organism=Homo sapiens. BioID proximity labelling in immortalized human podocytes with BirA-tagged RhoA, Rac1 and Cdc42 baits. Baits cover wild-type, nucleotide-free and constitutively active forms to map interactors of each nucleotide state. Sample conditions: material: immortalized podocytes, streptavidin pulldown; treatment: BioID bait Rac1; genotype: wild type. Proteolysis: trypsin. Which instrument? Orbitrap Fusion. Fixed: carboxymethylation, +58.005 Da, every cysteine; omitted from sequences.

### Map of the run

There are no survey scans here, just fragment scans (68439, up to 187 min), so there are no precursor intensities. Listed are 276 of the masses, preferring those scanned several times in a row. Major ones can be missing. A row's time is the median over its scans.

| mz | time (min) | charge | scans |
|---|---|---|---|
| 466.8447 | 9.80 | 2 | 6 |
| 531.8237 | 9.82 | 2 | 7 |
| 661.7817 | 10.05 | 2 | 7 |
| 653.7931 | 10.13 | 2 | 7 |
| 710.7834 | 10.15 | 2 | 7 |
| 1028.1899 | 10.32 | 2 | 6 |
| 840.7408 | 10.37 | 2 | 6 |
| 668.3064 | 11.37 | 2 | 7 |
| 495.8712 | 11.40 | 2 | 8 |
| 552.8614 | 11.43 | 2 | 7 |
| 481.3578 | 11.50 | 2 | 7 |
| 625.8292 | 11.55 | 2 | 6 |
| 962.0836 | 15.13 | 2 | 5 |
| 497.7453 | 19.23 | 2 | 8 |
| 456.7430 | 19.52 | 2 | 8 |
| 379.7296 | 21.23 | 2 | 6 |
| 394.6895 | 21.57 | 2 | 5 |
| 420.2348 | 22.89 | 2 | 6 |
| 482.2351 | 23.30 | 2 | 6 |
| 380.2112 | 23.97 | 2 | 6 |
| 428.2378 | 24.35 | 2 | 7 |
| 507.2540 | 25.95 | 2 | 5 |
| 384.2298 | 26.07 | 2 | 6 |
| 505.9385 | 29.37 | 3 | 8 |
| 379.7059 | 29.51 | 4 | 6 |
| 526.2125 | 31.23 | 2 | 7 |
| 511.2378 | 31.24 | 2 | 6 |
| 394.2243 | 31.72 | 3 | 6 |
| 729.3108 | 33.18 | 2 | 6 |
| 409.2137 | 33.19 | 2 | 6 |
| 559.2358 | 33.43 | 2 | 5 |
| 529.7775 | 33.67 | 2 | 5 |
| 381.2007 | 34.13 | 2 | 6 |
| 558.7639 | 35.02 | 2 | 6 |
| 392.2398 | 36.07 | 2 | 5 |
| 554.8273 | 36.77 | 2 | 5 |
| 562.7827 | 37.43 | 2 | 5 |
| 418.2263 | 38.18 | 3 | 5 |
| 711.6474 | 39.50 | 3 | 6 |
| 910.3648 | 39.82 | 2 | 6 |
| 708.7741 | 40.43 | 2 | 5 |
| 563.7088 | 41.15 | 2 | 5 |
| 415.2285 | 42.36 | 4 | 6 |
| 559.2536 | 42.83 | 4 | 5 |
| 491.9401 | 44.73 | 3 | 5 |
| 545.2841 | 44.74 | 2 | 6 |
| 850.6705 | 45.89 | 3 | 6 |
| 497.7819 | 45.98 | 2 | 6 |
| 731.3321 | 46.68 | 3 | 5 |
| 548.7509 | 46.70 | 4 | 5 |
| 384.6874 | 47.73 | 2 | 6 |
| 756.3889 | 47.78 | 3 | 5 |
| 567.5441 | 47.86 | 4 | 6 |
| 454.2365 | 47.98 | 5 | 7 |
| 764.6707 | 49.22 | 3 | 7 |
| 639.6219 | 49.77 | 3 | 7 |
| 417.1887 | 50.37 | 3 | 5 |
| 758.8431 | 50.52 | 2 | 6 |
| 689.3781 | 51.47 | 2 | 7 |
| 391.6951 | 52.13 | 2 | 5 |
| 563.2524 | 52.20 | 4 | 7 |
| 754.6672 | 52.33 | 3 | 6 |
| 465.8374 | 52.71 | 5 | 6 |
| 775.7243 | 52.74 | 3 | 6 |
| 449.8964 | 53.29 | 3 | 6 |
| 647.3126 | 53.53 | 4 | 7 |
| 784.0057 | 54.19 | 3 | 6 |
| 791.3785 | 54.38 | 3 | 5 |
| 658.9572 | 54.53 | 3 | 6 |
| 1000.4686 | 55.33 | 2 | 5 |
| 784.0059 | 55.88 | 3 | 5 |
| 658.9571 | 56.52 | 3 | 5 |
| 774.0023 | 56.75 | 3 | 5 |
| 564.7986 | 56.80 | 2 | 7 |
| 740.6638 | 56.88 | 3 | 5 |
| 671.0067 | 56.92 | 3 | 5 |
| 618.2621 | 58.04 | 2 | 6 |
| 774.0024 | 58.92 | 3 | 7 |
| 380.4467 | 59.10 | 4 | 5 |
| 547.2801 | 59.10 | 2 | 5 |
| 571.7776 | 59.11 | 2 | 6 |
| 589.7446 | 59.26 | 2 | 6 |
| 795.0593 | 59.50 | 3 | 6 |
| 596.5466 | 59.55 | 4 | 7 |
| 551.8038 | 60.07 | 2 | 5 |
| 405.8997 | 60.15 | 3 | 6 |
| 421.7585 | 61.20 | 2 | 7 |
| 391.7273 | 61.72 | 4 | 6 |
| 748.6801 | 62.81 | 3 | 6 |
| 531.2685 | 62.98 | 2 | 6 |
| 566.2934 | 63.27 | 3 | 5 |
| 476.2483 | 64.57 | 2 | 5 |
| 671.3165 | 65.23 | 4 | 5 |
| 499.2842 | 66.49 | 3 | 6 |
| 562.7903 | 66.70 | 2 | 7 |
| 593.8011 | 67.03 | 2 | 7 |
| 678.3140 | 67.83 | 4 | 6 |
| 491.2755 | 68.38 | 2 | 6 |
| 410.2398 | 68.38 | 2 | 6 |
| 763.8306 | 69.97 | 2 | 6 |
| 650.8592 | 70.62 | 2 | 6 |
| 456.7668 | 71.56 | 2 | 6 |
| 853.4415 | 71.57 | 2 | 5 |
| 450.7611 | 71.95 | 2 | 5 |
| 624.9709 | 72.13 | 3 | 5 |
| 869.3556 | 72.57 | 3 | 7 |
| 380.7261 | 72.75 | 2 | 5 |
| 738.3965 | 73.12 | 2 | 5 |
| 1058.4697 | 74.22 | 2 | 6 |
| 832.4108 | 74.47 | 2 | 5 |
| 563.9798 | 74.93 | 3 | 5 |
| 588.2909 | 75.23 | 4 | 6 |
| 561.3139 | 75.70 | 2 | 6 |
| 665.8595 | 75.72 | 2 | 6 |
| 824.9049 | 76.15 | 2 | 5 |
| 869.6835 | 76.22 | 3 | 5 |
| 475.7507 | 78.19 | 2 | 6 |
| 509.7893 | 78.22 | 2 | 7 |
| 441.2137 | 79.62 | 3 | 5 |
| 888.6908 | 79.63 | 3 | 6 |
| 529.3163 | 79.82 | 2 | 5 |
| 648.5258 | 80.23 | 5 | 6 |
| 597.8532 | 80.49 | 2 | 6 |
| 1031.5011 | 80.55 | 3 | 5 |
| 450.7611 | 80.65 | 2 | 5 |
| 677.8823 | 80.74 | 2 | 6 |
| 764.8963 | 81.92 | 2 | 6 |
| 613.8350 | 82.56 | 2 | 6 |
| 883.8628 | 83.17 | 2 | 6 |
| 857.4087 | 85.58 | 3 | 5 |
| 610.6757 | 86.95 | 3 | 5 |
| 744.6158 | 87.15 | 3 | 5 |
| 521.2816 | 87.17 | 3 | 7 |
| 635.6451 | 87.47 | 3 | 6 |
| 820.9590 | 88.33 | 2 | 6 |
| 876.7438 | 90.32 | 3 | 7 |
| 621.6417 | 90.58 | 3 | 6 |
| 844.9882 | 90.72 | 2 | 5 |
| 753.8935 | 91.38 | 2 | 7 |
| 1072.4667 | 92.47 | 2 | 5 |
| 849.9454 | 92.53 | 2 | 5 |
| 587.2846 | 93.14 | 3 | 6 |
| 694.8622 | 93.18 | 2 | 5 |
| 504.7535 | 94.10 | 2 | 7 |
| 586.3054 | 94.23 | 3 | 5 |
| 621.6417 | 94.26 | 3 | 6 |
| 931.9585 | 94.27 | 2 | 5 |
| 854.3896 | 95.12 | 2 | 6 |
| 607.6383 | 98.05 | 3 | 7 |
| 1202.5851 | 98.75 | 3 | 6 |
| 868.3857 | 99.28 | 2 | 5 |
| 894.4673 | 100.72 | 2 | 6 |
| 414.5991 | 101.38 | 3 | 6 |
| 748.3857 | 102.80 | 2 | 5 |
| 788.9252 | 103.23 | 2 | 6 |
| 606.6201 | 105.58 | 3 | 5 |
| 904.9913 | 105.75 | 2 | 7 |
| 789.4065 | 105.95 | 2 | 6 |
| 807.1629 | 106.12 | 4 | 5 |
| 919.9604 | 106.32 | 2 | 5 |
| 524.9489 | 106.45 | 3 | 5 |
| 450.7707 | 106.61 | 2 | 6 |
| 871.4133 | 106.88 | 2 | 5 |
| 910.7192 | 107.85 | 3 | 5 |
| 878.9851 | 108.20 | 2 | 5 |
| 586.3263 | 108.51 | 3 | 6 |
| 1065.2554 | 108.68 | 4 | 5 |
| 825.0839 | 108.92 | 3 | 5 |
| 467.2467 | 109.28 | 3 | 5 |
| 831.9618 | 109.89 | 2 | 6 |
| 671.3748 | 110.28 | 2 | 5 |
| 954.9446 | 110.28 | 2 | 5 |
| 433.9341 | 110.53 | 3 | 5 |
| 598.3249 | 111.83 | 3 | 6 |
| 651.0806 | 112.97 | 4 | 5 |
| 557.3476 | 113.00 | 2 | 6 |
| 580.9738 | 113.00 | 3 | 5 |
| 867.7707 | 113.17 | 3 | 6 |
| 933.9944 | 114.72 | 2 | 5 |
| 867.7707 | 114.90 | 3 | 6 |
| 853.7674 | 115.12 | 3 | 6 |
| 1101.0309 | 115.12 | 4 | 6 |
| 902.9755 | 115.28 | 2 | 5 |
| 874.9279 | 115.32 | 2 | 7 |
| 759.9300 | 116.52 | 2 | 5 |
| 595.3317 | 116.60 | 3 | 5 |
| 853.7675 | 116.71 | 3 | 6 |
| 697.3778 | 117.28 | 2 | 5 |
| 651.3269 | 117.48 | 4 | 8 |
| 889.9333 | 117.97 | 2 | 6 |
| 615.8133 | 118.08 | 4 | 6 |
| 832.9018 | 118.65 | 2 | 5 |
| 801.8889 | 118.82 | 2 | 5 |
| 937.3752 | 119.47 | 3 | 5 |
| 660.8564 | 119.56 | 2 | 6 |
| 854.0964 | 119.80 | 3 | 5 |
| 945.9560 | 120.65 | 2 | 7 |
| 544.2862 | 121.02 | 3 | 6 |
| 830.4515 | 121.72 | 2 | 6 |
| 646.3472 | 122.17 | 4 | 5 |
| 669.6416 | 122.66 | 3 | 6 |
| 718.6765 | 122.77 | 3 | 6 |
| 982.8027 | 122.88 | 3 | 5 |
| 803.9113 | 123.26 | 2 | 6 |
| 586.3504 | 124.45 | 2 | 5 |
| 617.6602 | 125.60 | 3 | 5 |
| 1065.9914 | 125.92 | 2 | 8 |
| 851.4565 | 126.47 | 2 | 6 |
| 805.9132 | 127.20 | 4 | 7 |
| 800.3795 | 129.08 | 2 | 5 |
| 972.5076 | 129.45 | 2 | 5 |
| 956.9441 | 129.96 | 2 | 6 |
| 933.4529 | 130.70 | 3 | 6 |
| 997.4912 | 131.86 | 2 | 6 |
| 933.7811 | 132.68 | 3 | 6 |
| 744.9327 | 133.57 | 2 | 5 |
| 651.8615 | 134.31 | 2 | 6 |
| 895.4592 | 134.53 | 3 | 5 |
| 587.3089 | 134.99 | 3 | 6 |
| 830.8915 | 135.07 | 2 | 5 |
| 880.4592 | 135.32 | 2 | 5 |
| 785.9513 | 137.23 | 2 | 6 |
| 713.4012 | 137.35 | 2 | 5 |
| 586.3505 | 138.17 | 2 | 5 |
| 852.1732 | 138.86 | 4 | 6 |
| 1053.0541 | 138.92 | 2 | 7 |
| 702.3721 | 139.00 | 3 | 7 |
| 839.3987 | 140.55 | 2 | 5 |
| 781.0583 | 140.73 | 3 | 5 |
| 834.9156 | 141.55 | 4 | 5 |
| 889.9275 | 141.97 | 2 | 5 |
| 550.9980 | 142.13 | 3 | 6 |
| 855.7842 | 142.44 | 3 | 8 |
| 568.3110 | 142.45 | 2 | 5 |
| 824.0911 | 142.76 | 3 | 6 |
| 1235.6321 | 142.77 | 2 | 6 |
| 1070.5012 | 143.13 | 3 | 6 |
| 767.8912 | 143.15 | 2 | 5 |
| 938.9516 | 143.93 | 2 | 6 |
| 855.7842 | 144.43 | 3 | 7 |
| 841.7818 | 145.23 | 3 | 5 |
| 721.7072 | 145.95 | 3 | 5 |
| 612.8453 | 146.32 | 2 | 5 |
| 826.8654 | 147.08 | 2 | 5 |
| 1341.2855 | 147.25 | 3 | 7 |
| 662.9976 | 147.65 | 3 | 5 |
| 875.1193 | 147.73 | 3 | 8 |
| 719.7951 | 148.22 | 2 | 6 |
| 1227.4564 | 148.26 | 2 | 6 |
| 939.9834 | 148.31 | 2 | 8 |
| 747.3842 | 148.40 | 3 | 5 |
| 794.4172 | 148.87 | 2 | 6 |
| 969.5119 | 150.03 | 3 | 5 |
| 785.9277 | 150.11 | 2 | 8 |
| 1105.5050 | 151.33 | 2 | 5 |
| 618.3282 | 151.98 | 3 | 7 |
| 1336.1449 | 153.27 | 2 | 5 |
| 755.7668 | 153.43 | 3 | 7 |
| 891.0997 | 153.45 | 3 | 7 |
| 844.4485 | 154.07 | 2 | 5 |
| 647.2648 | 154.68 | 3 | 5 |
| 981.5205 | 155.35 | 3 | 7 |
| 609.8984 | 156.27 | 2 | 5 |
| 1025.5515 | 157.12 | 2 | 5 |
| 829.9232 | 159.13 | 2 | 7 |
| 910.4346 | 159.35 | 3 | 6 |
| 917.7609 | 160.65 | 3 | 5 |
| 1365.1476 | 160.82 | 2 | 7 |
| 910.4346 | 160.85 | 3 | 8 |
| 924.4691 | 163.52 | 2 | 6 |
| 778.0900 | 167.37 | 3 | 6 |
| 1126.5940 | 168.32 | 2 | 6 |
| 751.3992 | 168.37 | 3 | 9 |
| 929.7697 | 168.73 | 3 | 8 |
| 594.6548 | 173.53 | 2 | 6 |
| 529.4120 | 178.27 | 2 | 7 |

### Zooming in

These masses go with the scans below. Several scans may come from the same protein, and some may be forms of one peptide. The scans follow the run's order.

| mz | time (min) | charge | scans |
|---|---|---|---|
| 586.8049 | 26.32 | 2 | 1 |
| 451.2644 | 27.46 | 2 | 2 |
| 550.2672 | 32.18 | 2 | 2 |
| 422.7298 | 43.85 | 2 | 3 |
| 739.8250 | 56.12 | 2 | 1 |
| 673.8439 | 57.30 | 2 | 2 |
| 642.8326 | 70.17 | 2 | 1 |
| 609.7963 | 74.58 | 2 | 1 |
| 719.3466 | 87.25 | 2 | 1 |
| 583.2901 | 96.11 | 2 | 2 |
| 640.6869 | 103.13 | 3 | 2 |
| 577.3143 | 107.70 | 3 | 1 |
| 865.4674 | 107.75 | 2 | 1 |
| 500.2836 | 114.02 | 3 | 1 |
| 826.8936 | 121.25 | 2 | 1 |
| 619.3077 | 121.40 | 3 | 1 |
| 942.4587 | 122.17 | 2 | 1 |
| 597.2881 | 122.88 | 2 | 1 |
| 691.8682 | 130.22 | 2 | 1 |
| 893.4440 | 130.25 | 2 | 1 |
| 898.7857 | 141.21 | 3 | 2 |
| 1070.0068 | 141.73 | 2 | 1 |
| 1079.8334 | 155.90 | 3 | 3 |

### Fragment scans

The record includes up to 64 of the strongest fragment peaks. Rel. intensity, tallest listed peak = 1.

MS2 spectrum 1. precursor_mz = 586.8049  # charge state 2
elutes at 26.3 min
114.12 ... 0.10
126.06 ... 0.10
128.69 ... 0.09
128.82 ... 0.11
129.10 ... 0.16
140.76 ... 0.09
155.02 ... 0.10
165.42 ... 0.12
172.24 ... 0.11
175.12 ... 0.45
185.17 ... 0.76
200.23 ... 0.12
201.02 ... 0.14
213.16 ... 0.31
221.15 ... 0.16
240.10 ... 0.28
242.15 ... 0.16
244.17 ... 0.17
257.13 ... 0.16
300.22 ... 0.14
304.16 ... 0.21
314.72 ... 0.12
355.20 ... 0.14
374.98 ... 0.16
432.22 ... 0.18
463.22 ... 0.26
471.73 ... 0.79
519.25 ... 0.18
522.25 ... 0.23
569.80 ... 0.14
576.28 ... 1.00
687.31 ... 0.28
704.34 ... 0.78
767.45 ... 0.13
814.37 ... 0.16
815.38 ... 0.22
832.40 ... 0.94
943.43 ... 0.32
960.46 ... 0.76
Best hit: VLQQQGSQER
Confidence: 99%
Protein: Uncharacterized protein C11orf52 (C11orf52, Q96A22)
Fragment assignments:
y5: 576.28
y7: 832.40
y8-H2O++: 471.73
y6: 704.34
y8: 960.46
a2: 185.17
y1: 175.12
y8-NH3: 943.43
b2: 213.16
y6-NH3: 687.31
y2: 304.16
y3: 432.22
y4: 519.25
int LQ: 242.15
int QQ: 257.13

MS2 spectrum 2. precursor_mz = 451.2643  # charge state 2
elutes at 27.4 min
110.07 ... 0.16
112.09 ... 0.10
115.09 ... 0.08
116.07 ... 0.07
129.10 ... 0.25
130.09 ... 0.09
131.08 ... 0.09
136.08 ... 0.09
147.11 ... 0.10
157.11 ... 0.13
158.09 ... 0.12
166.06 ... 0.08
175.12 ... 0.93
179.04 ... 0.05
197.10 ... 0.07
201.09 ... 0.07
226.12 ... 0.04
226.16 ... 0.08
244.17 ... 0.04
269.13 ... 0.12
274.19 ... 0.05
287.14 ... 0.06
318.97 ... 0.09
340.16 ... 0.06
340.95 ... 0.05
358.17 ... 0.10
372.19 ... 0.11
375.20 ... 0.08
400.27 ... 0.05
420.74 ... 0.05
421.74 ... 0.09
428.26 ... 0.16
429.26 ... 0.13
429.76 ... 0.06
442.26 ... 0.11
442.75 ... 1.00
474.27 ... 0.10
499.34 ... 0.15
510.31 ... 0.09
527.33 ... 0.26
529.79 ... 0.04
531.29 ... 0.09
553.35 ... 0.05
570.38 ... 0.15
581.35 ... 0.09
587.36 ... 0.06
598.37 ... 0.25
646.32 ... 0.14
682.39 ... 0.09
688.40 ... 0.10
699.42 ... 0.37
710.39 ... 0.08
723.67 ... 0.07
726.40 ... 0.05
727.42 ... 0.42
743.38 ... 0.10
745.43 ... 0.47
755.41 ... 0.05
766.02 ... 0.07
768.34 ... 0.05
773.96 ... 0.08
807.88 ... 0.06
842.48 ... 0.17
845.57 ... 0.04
Best hit: RGTLVAER
Confidence: 99%
Protein: Coronin-1B (CORO1B, Q9BR76)
Fragment assignments:
prec-NH3++: 442.75
y1: 175.12
y7: 745.43
b7: 727.42
a7: 699.42
b5: 527.33
b6: 598.37
b4: 428.26
a6: 570.38
a5: 499.34
y1-H2O: 157.11
y1-NH3: 158.09
prec-H2O++: 442.26
y6: 688.40
y3-NH3: 358.17
y4: 474.27
R-NH3 immonium: 112.09
b6-NH3: 581.35
b5-NH3: 510.31
b7-NH3: 710.39
y3: 375.20
int AE: 201.09
b2-NH3: 197.10
y2-NH3: 287.14
y5: 587.36
a4: 400.27

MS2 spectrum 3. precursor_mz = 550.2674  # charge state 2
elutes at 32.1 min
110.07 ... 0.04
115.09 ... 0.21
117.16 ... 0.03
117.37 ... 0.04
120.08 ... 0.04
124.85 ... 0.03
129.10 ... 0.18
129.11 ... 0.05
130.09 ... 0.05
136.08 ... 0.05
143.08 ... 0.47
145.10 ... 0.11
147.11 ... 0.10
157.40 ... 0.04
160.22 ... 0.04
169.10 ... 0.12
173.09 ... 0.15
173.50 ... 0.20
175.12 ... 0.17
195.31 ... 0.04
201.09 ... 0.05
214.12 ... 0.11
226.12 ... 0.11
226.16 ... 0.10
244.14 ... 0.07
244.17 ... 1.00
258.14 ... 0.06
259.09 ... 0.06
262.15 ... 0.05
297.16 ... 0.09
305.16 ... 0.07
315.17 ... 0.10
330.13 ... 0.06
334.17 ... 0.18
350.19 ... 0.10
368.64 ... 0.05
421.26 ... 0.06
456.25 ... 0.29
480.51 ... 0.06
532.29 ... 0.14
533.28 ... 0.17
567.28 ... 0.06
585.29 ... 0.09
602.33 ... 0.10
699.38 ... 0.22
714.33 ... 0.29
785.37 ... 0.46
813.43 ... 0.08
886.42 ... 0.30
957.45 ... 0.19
Best hit: AAATAEEPDPK
Confidence: 99%
Protein: Nucleosome assembly protein 1-like 4 (NAP1L4, Q99733)
Fragment assignments:
y2: 244.17
b2: 143.08
y7: 785.37
y8: 886.42
y6: 714.33
y4: 456.25
a2: 115.09
y9: 957.45
y1-H2O: 129.10
int AT: 173.09
int AT-CO: 145.10
b3: 214.12
b4: 315.17
y2-H2O: 226.16
y1: 147.11
b4-H2O: 297.16
y5: 585.29
y5-H2O: 567.28
int EE: 259.09
int AEE: 330.13
y1-NH3: 130.09
int AE: 201.09

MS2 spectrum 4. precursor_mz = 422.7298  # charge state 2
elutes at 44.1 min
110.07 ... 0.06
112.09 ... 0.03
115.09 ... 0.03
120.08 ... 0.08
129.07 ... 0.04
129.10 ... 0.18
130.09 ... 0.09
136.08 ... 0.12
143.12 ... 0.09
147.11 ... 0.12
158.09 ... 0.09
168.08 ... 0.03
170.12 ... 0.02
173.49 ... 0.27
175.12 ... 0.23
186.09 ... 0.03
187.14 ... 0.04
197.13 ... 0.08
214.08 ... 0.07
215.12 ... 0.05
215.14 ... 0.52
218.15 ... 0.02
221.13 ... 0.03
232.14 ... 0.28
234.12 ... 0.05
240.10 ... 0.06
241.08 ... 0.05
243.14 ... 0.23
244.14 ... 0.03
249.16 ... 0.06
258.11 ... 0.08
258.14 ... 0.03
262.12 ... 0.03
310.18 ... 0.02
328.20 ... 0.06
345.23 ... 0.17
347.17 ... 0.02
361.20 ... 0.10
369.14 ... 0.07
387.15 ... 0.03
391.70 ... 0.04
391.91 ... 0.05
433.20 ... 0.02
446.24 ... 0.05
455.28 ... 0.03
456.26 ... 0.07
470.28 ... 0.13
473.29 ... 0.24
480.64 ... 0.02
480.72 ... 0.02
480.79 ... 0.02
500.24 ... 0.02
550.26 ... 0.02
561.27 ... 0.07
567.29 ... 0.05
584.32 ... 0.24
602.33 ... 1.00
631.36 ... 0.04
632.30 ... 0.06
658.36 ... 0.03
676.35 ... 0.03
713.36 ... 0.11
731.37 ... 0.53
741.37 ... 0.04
Best hit: LEEQLGR
Confidence: 99%
Protein: Coronin-1B (CORO1B, Q9BR76)
Fragment assignments:
y5: 602.33
y6: 731.37
a2: 215.14
y2: 232.14
y4: 473.29
y5-H2O: 584.32
b2: 243.14
y1: 175.12
y3: 345.23
y6-H2O: 713.36
y1-NH3: 158.09
int EQ: 258.11
int EEQ-H2O: 369.14
y4-NH3: 456.26
int EQ-H2O: 240.10
y3-NH3: 328.20
y2-NH3: 215.12
R-NH3 immonium: 112.09
int EEQ: 387.15
y4-H2O: 455.28
b4: 500.24

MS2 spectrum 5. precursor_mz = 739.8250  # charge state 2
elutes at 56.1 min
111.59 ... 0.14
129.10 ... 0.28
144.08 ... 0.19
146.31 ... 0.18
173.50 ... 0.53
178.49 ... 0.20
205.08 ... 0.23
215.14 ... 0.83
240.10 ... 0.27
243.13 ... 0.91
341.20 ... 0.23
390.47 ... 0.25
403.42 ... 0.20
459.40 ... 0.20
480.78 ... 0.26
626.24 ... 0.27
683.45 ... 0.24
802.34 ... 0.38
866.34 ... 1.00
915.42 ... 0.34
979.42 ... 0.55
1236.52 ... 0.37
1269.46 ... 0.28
Relative to scan 4, this peptide measures about 634.19 Da heavier. The peaks in common include scan 4's b2. Shifted by that mass: scan 4's y2 to 866.34 (y8 here), y3 to 979.42 (y9 here), y5 to 1236.52 (y11 here).
Best hit: LEEQLGRM[Oxidation]EN[Deamidated]GDA
Confidence: 75%
Other possibilities: something else (confidence 25%)
Protein: Coronin-1B (CORO1B, Q9BR76), if the peptide is right
Fragment assignments:
y8: 866.34
b2: 243.13
a2: 215.14
y9: 979.42
y8-CH4SO: 802.34
y11: 1236.52
y9-CH4SO: 915.42
y2: 205.08

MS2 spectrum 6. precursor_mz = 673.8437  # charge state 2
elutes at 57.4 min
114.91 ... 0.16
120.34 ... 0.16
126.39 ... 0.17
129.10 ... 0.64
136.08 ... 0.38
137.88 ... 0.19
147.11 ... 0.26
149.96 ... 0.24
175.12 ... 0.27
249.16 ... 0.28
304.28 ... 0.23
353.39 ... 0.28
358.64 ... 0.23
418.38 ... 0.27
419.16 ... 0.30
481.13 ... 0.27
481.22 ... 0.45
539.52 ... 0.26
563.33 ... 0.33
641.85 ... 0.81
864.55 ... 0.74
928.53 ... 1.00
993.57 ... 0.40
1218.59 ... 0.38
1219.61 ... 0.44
Best hit: KCEPIVM[Oxidation]TVPR
Confidence: 90%
Protein: Coronin-1B (CORO1B, Q9BR76)
Fragment assignments:
y8: 928.53
y9-CH4SO: 993.57
y10: 1218.59
b3: 419.16
y1: 175.12

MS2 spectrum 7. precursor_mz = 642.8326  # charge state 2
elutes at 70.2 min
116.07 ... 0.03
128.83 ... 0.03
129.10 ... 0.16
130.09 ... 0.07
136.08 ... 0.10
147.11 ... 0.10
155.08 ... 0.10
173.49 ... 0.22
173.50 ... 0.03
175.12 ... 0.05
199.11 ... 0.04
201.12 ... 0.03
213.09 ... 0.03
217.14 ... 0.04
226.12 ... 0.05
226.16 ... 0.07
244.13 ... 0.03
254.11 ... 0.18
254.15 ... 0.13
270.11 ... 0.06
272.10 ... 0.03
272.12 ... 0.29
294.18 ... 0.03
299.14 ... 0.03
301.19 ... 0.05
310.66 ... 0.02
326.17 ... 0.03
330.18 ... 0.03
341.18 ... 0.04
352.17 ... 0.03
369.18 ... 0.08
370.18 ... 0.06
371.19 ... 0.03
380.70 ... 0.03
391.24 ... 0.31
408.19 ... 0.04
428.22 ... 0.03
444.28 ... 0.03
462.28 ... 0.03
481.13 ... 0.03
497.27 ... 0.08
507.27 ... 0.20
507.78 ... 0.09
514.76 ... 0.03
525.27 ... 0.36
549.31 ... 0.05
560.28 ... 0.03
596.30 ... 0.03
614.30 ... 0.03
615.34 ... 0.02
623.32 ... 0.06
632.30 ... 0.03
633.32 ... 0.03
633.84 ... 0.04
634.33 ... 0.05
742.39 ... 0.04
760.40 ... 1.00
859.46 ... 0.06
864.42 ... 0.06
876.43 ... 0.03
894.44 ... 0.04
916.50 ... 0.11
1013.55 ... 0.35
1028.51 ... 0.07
Best hit: [Formyl]-KDPGVPNSAPFK
Confidence: 65%
Other possibilities: K[Formyl]DPGVPNSAPFK (confidence 15%); something else (confidence 20%)
Protein: Guanine nucleotide-binding protein-like 3 (GNL3, Q9BVP2), if the peptide is right
Fragment assignments (best match):
y7: 760.40
b5: 525.27
y10: 1013.55
y3: 391.24
b2: 272.12
y10++: 507.27
b2-H2O: 254.11
a1: 129.10
int PGV: 254.15
y9: 916.50
int PG: 155.08
y1: 147.11
a5: 497.27
b3: 369.18
y1-NH3: 130.09
int DPG: 270.11
y8: 859.46
int PNSA: 370.18
y5: 549.31
prec-H2O++ iso1: 634.33
y7-H2O: 742.39
b4-H2O: 408.19
b9: 894.44
a3: 341.18
prec-H2O++: 633.84
y2: 294.18
b9-H2O: 876.43
y4: 462.28
y7++: 380.70
a2: 244.13
int DP: 213.09
int PNS: 299.14

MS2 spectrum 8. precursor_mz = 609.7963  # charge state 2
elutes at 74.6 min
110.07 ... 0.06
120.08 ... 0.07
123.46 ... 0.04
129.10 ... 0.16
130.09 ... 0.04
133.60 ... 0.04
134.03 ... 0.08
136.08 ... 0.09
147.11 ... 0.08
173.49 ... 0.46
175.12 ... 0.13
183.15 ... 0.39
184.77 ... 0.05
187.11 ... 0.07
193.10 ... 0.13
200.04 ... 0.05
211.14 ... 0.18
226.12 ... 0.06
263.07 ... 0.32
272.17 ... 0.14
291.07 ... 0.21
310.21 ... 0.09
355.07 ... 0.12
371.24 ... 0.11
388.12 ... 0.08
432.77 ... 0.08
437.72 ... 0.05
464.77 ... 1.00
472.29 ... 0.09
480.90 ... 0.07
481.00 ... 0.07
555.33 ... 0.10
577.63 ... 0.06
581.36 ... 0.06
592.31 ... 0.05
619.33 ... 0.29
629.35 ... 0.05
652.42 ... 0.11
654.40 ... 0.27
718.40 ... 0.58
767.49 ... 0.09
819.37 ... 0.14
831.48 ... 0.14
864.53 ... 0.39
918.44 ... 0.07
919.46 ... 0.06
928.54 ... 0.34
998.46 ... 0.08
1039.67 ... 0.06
Relative to scan 6, this peptide measures about 128.09 Da lighter. Recurring here: that scan's y1 and y8. Moved by the same mass: scan 6's b3 to 291.07 (b2 here).
Best hit: CEPIVM[Oxidation]TVPR
Confidence: 99%
Protein: Coronin-1B (CORO1B, Q9BR76)
Fragment assignments:
y8++: 464.77
y6: 718.40
y8-CH4SO: 864.53
int PI-CO: 183.15
y8: 928.54
a2: 263.07
y5: 619.33
y6-CH4SO: 654.40
b2: 291.07
int PI: 211.14
y7: 831.48
y2: 272.17
y1: 175.12
y3: 371.24
y5-CH4SO: 555.33
y4: 472.29
a1: 134.03
b3: 388.12
y8-CH4SO++: 432.77

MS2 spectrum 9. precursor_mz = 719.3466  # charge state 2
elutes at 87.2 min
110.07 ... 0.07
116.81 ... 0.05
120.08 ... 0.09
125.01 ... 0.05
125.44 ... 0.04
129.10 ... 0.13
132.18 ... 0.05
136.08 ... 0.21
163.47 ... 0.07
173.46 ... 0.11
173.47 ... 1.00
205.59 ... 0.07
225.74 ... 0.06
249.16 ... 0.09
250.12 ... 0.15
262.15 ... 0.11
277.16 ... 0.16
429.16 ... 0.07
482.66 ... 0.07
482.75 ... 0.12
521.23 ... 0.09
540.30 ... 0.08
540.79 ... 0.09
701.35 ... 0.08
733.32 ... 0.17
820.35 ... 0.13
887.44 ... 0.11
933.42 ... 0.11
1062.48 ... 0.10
Best hit: YLVELSPDGSDSR
Confidence: 99%
Protein: Isoform 3 of Afadin (AFDN, P55196-3) (or a close relative)
Fragment assignments:
Y immonium: 136.08
y7: 733.32
b2: 277.16
y8: 820.35
y2: 262.15
y10: 1062.48
a2: 249.16
y5: 521.23

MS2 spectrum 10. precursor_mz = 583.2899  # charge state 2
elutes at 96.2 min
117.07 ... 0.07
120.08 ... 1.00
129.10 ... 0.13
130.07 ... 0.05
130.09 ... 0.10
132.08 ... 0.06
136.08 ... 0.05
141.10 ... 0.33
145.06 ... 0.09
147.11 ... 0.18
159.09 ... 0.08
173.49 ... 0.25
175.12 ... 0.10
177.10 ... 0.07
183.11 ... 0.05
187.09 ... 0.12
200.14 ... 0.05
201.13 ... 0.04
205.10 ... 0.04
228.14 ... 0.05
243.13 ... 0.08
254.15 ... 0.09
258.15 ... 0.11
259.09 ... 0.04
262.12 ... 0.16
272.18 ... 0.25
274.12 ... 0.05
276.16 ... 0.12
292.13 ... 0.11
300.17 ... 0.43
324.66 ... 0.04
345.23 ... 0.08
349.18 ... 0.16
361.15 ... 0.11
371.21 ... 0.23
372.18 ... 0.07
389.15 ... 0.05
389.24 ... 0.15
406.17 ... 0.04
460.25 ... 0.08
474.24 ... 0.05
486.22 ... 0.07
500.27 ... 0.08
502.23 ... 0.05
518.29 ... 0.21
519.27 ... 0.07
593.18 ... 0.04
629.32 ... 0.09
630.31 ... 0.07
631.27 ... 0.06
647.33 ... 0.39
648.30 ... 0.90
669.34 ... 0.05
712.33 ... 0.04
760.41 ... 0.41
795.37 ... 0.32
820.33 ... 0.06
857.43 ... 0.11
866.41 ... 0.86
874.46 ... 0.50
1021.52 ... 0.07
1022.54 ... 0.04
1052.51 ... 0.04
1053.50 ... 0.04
Best hit: SGFNLEELEK
Confidence: 99%
Protein: Guanine nucleotide-binding protein-like 3 (GNL3, Q9BVP2)
Fragment assignments:
F immonium: 120.08
b6: 648.30
y7: 874.46
y6: 760.41
y5: 647.33
y4: 518.29
y1: 147.11
int FN: 262.12
y3: 389.24
y1-H2O: 129.10
y2: 276.16
y7-NH3: 857.43
b3: 292.13
y2-H2O: 258.15
y1-NH3: 130.09
b2: 145.06
y5-H2O: 629.32
y4-H2O: 500.27
int LE: 243.13
int LEE: 372.18
int GF-CO: 177.10
a2: 117.07
int NLEE: 486.22
b6-NH3: 631.27
int NL-CO: 200.14
b4-NH3: 389.15
b3-H2O: 274.12
int NL: 228.14
b5-NH3: 502.23
b4: 406.17
int EE: 259.09
int GF: 205.10

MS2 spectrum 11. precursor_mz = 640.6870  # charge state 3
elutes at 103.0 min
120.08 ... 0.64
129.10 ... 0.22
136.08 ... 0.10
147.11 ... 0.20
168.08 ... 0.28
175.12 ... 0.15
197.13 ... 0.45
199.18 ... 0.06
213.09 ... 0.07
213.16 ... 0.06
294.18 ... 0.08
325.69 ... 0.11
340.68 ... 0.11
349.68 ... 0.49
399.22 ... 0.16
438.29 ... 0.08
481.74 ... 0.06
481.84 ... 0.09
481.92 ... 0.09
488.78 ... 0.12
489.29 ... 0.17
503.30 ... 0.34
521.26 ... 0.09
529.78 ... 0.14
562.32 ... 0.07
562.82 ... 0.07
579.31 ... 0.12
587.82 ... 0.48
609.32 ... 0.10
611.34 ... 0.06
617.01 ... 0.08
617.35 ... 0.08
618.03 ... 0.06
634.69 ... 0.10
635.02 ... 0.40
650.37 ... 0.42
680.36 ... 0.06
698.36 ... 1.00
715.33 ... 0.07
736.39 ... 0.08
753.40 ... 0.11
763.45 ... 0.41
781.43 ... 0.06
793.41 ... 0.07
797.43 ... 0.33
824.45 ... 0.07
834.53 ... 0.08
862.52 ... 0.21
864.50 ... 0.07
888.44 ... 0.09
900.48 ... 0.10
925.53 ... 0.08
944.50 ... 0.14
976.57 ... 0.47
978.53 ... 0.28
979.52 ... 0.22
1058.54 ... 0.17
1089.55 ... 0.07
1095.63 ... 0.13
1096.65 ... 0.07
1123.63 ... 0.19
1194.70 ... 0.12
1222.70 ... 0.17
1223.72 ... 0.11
Best hit: no peptide assigned

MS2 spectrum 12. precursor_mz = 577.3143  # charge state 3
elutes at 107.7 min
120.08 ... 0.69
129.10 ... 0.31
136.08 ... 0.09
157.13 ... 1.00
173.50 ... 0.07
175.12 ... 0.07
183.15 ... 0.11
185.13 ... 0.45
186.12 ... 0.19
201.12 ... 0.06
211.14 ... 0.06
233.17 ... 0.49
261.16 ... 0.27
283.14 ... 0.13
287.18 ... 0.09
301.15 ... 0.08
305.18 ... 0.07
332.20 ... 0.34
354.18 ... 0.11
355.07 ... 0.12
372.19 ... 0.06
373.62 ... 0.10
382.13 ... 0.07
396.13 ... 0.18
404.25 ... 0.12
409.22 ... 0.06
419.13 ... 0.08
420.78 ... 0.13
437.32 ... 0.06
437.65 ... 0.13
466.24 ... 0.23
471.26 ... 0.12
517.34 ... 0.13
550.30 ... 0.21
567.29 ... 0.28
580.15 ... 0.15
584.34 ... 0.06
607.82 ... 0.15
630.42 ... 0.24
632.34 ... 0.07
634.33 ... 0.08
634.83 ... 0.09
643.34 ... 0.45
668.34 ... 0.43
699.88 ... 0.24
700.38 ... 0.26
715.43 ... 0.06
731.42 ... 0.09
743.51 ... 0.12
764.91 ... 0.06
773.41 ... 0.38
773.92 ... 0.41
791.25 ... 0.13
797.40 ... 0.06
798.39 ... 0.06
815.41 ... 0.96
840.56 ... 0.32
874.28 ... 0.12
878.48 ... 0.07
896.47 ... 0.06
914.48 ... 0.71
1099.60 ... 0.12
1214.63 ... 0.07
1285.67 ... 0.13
Best hit: AIFLADGKVFTTGFSR
Confidence: 99%
Protein: Coronin-1B (CORO1B, Q9BR76)
Fragment assignments:
a2: 157.13
y7: 815.41
y8: 914.48
F immonium: 120.08
int IF-CO: 233.17
b2: 185.13
y12++: 643.34
y6: 668.34
y14++ iso1: 773.92
y14++: 773.41
b3: 332.20
y5: 567.29
int IF: 261.16
y13++ iso1: 700.38
y13++: 699.88
y4: 466.24
y10++: 550.30
int GK: 186.12
y11++: 607.82
y12: 1285.67
y10: 1099.60
y12-H2O++ iso1: 634.83
int DGK: 301.15
y12-H2O++: 634.33
y1: 175.12
y11: 1214.63
int ADGK: 372.19
y3: 409.22
y8-H2O: 896.47
y7-H2O: 797.40

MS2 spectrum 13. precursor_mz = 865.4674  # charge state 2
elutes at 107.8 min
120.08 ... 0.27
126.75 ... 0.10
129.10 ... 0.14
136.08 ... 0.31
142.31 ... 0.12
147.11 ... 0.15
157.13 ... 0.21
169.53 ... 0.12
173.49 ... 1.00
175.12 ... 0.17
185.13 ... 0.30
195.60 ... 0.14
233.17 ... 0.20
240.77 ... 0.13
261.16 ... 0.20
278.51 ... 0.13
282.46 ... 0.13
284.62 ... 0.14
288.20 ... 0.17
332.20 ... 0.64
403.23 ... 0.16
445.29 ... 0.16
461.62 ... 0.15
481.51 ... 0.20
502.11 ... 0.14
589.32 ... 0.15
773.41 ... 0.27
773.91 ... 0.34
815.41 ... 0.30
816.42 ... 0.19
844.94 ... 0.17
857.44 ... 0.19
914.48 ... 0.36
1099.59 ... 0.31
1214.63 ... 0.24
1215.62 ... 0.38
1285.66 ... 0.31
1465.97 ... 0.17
Same neutral mass as scan 12, in a different charge state and at about the same time. The peaks in common include scan 12's b3, y1, y7, y8, y10, y11, y12 and y14++.
Best hit: AIFLADGKVFTTGFSR
Confidence: 99%
Protein: Coronin-1B (CORO1B, Q9BR76)
Fragment assignments:
b3: 332.20
y8: 914.48
y14++ iso1: 773.91
y12: 1285.66
y10: 1099.59
y7: 815.41
b2: 185.13
F immonium: 120.08
y14++: 773.41
y11: 1214.63
a2: 157.13
y1: 175.12
b4: 445.29

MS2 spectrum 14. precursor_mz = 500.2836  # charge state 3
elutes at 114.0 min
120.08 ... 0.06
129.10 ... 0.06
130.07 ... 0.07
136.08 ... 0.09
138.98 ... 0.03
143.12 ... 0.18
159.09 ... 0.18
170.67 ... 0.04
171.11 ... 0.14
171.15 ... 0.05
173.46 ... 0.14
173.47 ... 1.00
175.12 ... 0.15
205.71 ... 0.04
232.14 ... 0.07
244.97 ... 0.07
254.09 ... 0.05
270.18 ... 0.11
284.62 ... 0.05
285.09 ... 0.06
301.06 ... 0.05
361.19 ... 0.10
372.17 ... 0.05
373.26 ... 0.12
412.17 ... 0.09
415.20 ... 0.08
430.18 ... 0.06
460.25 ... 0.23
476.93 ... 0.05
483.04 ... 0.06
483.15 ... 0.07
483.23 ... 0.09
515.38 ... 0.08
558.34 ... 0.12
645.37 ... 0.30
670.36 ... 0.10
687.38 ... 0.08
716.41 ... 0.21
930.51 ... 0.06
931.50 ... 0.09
Best hit: AVVLWDVASGQVVR
Confidence: 99%
Protein: WD repeat domain-containing protein 83 (WDR83, Q9BRX9)
Fragment assignments:
y6: 645.37
y7: 716.41
W immonium: 159.09
a2: 143.12
y1: 175.12
b2: 171.11
y3: 373.26
y5: 558.34
b3: 270.18
int LWD: 415.20
y9: 930.51

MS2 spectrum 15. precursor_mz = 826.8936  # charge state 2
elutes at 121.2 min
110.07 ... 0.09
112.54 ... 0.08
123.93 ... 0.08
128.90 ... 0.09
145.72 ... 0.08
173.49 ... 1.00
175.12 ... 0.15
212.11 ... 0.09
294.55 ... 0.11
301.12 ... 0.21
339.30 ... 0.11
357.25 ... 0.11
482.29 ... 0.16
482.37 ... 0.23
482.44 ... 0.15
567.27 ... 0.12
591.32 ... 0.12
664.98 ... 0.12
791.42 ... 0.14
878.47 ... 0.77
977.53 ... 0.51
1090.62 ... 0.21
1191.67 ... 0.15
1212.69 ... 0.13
Best hit: DGQCTLVSSLDSTLR
Confidence: 99%
Protein: WD repeat domain-containing protein 83 (WDR83, Q9BRX9)
Fragment assignments:
y8: 878.47
y9: 977.53
y10: 1090.62
b3: 301.12
y1: 175.12
y11: 1191.67
y7: 791.42
y5: 591.32

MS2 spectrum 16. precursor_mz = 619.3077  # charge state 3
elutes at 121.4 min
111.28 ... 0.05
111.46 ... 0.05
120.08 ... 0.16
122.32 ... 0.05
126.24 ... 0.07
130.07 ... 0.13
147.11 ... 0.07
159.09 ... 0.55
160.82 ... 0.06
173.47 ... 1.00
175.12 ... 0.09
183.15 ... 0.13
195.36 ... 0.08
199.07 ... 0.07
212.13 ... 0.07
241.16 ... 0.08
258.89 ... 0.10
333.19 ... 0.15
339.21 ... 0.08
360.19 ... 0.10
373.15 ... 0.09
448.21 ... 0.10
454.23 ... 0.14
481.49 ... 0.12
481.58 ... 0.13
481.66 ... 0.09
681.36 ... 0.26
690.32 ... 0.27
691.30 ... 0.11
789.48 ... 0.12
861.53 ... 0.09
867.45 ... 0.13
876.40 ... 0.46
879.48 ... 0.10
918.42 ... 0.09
Best hit: PIQDVQWLWNQDASR
Confidence: 99%
Protein: WD repeat-containing protein 11 (WDR11, Q9BZH6)
Fragment assignments:
W immonium: 159.09
y7: 876.40
y6: 690.32
b6: 681.36
y3: 333.19
b4: 454.23
a2: 183.15
b7: 867.45
y4: 448.21
y1: 175.12
b3: 339.21

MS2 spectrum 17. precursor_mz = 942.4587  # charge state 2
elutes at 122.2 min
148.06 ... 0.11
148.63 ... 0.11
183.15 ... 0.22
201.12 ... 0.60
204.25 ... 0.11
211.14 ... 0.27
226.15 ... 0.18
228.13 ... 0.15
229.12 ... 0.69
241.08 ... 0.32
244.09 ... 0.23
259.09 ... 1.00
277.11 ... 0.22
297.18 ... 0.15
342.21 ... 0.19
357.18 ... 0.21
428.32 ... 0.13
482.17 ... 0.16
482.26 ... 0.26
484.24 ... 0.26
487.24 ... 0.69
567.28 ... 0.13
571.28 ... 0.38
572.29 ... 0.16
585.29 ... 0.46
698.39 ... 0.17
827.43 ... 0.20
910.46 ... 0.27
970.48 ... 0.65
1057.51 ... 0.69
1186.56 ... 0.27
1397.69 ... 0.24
Best hit: DLLNELESPKEEPIEE
Confidence: 99%
Protein: WD repeat-containing protein 11 (WDR11, Q9BZH6)
Fragment assignments:
y2-H2O: 259.09
y4: 487.24
y9: 1057.51
b2: 229.12
y8: 970.48
a2: 201.12
b5: 585.29
int PI: 211.14
y10: 1186.56
int PKEE: 484.24
b12: 1397.69
int NE: 244.09
y2: 277.11
int PI-CO: 183.15
int LNE: 357.18
b7: 827.43
b3: 342.21
int PK: 226.15
int LN: 228.13
b5-H2O: 567.28
y1: 148.06

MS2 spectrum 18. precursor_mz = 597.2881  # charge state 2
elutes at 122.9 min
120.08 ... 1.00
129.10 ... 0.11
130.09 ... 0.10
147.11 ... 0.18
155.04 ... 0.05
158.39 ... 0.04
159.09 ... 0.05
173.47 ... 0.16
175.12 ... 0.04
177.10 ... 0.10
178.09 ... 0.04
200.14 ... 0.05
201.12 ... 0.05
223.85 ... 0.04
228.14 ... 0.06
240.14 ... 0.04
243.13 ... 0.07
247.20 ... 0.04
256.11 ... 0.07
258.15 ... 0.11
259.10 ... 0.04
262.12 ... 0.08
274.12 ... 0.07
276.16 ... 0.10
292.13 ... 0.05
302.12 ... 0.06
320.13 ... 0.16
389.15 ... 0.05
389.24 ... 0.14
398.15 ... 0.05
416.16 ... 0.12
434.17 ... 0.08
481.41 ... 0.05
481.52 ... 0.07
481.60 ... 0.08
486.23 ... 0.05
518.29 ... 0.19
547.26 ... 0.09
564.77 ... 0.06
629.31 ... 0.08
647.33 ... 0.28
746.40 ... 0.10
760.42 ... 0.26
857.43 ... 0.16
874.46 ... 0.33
Compared with scan 10, this peptide measures about 28.00 Da heavier. Recurring here: that scan's y1, y2, y3, y4, y5, y6 and y7. Shifted by that mass: that scan's b3 to 320.13, b4 to 434.17.
Best hit: [Formyl]-SGFNLEELEK
Confidence: 85%
Other possibilities: something else (confidence 15%)
Protein: Guanine nucleotide-binding protein-like 3 (GNL3, Q9BVP2)
Fragment assignments:
F immonium: 120.08
y7: 874.46
y5: 647.33
y6: 760.42
y4: 518.29
y1: 147.11
y7-NH3: 857.43
b3: 320.13
y3: 389.24
b4-H2O: 416.16
y1-H2O: 129.10
y2-H2O: 258.15
y2: 276.16
y1-NH3: 130.09
b5: 547.26
b4: 434.17
int FN: 262.12
y5-H2O: 629.31
int LE: 243.13
int NL: 228.14
b3-H2O: 302.12
a3: 292.13
int NL-CO: 200.14
b2-H2O: 155.04
int EE: 259.10

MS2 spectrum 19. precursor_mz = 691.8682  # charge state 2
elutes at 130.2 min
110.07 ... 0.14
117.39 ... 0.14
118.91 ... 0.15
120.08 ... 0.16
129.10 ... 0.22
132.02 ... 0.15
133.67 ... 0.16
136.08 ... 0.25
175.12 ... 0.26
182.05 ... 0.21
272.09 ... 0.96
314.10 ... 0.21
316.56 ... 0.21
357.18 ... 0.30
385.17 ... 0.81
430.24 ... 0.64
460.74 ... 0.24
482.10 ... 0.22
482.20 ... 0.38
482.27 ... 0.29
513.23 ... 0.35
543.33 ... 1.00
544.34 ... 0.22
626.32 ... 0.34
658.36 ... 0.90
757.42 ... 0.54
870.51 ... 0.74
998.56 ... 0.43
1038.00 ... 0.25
Best hit: [Formyl]-NELQLVDLPTGR
Confidence: 90%
Protein: WD repeat-containing protein 11 (WDR11, Q9BZH6)
Fragment assignments:
y5: 543.33
b2: 272.09
y6: 658.36
b3: 385.17
y8: 870.51
y4: 430.24
y7: 757.42
y9: 998.56
b4: 513.23
b5: 626.32
a3: 357.18
y1: 175.12

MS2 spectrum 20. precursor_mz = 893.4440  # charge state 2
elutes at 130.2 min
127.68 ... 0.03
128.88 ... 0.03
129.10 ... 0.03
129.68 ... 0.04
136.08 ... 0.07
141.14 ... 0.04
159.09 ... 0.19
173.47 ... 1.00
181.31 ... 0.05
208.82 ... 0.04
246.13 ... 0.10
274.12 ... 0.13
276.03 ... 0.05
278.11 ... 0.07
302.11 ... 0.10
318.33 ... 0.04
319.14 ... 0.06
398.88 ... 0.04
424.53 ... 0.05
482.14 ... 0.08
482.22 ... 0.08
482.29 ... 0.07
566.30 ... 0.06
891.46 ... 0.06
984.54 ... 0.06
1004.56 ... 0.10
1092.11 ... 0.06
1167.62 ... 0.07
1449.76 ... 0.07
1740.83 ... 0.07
Best hit: LDSLHPDLIYNVSWN
Confidence: 90%
Protein: Coronin-1B (CORO1B, Q9BR76)
Fragment assignments:
W immonium: 159.09
y2-NH3: 302.11
b9: 1004.56
b10: 1167.62
b13-H2O: 1449.76
Y immonium: 136.08
y2: 319.14
b8: 891.46
b5: 566.30

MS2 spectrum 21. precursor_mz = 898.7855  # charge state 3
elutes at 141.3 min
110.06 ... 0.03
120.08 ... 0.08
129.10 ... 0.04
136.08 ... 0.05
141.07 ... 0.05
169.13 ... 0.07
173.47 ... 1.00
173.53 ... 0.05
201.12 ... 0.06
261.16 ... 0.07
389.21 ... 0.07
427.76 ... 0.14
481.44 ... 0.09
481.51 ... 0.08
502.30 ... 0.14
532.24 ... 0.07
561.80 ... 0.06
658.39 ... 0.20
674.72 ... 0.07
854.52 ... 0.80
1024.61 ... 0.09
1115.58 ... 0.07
Best hit: NSSSGVSPLYSPVSFCGIPVGVLQNK
Confidence: 90%
Protein: WD repeat-containing protein 11 (WDR11, Q9BZH6)
Fragment assignments:
y8: 854.52
y6: 658.39
y4: 502.30
y8++: 427.76
y10: 1024.61
F immonium: 120.08
y3: 389.21
y2: 261.16
b6: 532.24
Y immonium: 136.08
y1-H2O: 129.10

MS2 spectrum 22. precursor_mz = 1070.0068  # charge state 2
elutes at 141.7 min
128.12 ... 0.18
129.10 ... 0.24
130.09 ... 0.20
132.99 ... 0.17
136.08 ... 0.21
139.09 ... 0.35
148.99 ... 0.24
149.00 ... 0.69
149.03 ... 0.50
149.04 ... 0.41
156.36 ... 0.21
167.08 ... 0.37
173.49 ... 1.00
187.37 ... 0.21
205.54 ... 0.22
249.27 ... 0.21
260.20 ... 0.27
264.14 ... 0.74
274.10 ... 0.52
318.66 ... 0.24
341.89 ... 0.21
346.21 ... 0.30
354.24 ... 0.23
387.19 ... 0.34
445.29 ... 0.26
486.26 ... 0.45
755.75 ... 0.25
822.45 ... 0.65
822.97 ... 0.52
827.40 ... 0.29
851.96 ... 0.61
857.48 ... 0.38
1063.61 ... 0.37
Best hit: GDTLVLGDM[Oxidation]DGNLNFWDLK
Confidence: 60%
Other possibilities: something else (confidence 40%)
Protein: WD repeat-containing protein 11 (WDR11, Q9BZH6), if the peptide is right
Fragment assignments:
b3: 274.10
b5: 486.26
b4: 387.19
y2: 260.20
y1-H2O: 129.10
y1-NH3: 130.09

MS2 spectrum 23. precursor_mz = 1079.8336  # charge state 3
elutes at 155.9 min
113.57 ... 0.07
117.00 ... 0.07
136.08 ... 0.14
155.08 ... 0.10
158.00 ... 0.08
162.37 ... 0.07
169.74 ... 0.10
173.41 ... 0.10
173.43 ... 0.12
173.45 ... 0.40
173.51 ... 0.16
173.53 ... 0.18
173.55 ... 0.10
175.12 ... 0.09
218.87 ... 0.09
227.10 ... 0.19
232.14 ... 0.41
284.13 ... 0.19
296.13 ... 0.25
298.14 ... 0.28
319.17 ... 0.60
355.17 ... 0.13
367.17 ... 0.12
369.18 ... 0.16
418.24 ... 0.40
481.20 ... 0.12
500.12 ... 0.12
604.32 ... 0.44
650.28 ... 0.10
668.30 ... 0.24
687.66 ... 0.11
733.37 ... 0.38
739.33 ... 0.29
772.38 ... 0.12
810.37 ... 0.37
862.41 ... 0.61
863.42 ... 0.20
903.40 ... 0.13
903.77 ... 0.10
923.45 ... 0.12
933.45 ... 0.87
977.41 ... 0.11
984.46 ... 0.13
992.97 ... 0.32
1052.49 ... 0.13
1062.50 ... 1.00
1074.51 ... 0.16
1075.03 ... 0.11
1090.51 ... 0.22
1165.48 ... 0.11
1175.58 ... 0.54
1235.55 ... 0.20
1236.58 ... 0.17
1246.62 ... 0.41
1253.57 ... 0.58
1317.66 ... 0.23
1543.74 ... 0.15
Best hit: [Formyl]-KSDLFQDDLYPDTAGPEAALEAEEWVSGR
Confidence: 70%
Other possibilities: KS[Formyl]DLFQDDLYPDTAGPEAALEAEEWVSGR (confidence 10%); something else (confidence 20%)
Protein: Coronin-1B (CORO1B, Q9BR76), if the peptide is right
Fragment assignments (best match):
y9: 1062.50
y8: 933.45
b7: 862.41
y3: 319.17
b10: 1253.57
y10: 1175.58
y5: 604.32
y11: 1246.62
y2: 232.14
y4: 418.24
y6: 733.37
b14-H2O++: 810.37
y19++: 992.97
int PEA: 298.14
y12: 1317.66
b9: 1090.51
b10-H2O: 1235.55
b2-NH3: 227.10
int GPE: 284.13
y20++: 1074.51
y14: 1543.74
Y immonium: 136.08
int AGPE: 355.17
y19-NH3++: 984.46
y14++: 772.38
b8: 977.41
int GP: 155.08
y1: 175.12
b2-H2O++: 113.57

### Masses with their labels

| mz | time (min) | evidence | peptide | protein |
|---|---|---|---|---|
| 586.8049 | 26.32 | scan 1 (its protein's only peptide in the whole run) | VLQQQGSQER | C11orf52 (rests on one peptide) |
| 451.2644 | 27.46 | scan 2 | RGTLVAER | CORO1B |
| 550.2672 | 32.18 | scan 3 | AAATAEEPDPK | NAP1L4 |
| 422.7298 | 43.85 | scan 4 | LEEQLGR | CORO1B |
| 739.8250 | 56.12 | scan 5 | LEEQLGRM[Oxidation]EN[Deamidated]GDA (uncertain) | CORO1B, if the peptide is right |
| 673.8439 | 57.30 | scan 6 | KCEPIVM[Oxidation]TVPR | CORO1B |
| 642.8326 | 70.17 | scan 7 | [Formyl]-KDPGVPNSAPFK (uncertain) | GNL3, if the peptide is right |
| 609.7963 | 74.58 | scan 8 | CEPIVM[Oxidation]TVPR | CORO1B |
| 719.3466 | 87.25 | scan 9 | YLVELSPDGSDSR | AFDN (or a close relative) |
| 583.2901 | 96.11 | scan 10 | SGFNLEELEK | GNL3 |
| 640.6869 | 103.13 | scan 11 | unassigned | - |
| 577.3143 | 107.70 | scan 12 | AIFLADGKVFTTGFSR | CORO1B |
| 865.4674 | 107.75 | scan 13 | AIFLADGKVFTTGFSR | CORO1B |
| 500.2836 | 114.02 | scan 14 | AVVLWDVASGQVVR | WDR83 |
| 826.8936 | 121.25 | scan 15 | DGQCTLVSSLDSTLR | WDR83 |
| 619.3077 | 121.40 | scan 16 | PIQDVQWLWNQDASR | WDR11 |
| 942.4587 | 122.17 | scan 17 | DLLNELESPKEEPIEE | WDR11 |
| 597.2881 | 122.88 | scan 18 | [Formyl]-SGFNLEELEK | GNL3 |
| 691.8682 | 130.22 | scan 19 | [Formyl]-NELQLVDLPTGR | WDR11 |
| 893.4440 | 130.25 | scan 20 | LDSLHPDLIYNVSWN | CORO1B |
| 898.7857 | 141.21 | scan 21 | NSSSGVSPLYSPVSFCGIPVGVLQNK | WDR11 |
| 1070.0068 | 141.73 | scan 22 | GDTLVLGDM[Oxidation]DGNLNFWDLK (uncertain) | WDR11, if the peptide is right |
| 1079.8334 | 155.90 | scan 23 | [Formyl]-KSDLFQDDLYPDTAGPEAALEAEEWVSGR (uncertain) | CORO1B, if the peptide is right |

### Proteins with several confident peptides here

- Scans 2, 4, 6, 8, 12, 13 and 20: 6 peptides of Coronin-1B (CORO1B, Q9BR76). These scans cover residues 171-185, 207-214, 226-241, 344-354 and 477-483 of its 489 residues. Scans 5 and 23 may belong here too.
- Scans 14 and 15: 2 peptides of WD repeat domain-containing protein 83 (WDR83, Q9BRX9). These scans cover residues 90-103 and 202-216 of its 315 residues.
- Scans 16, 17, 19 and 21: 4 peptides of WD repeat-containing protein 11 (WDR11, Q9BZH6). These scans cover residues 115-129, 396-421, 545-556 and 1209-1224 of its 1224 residues. Scan 22 may belong here too.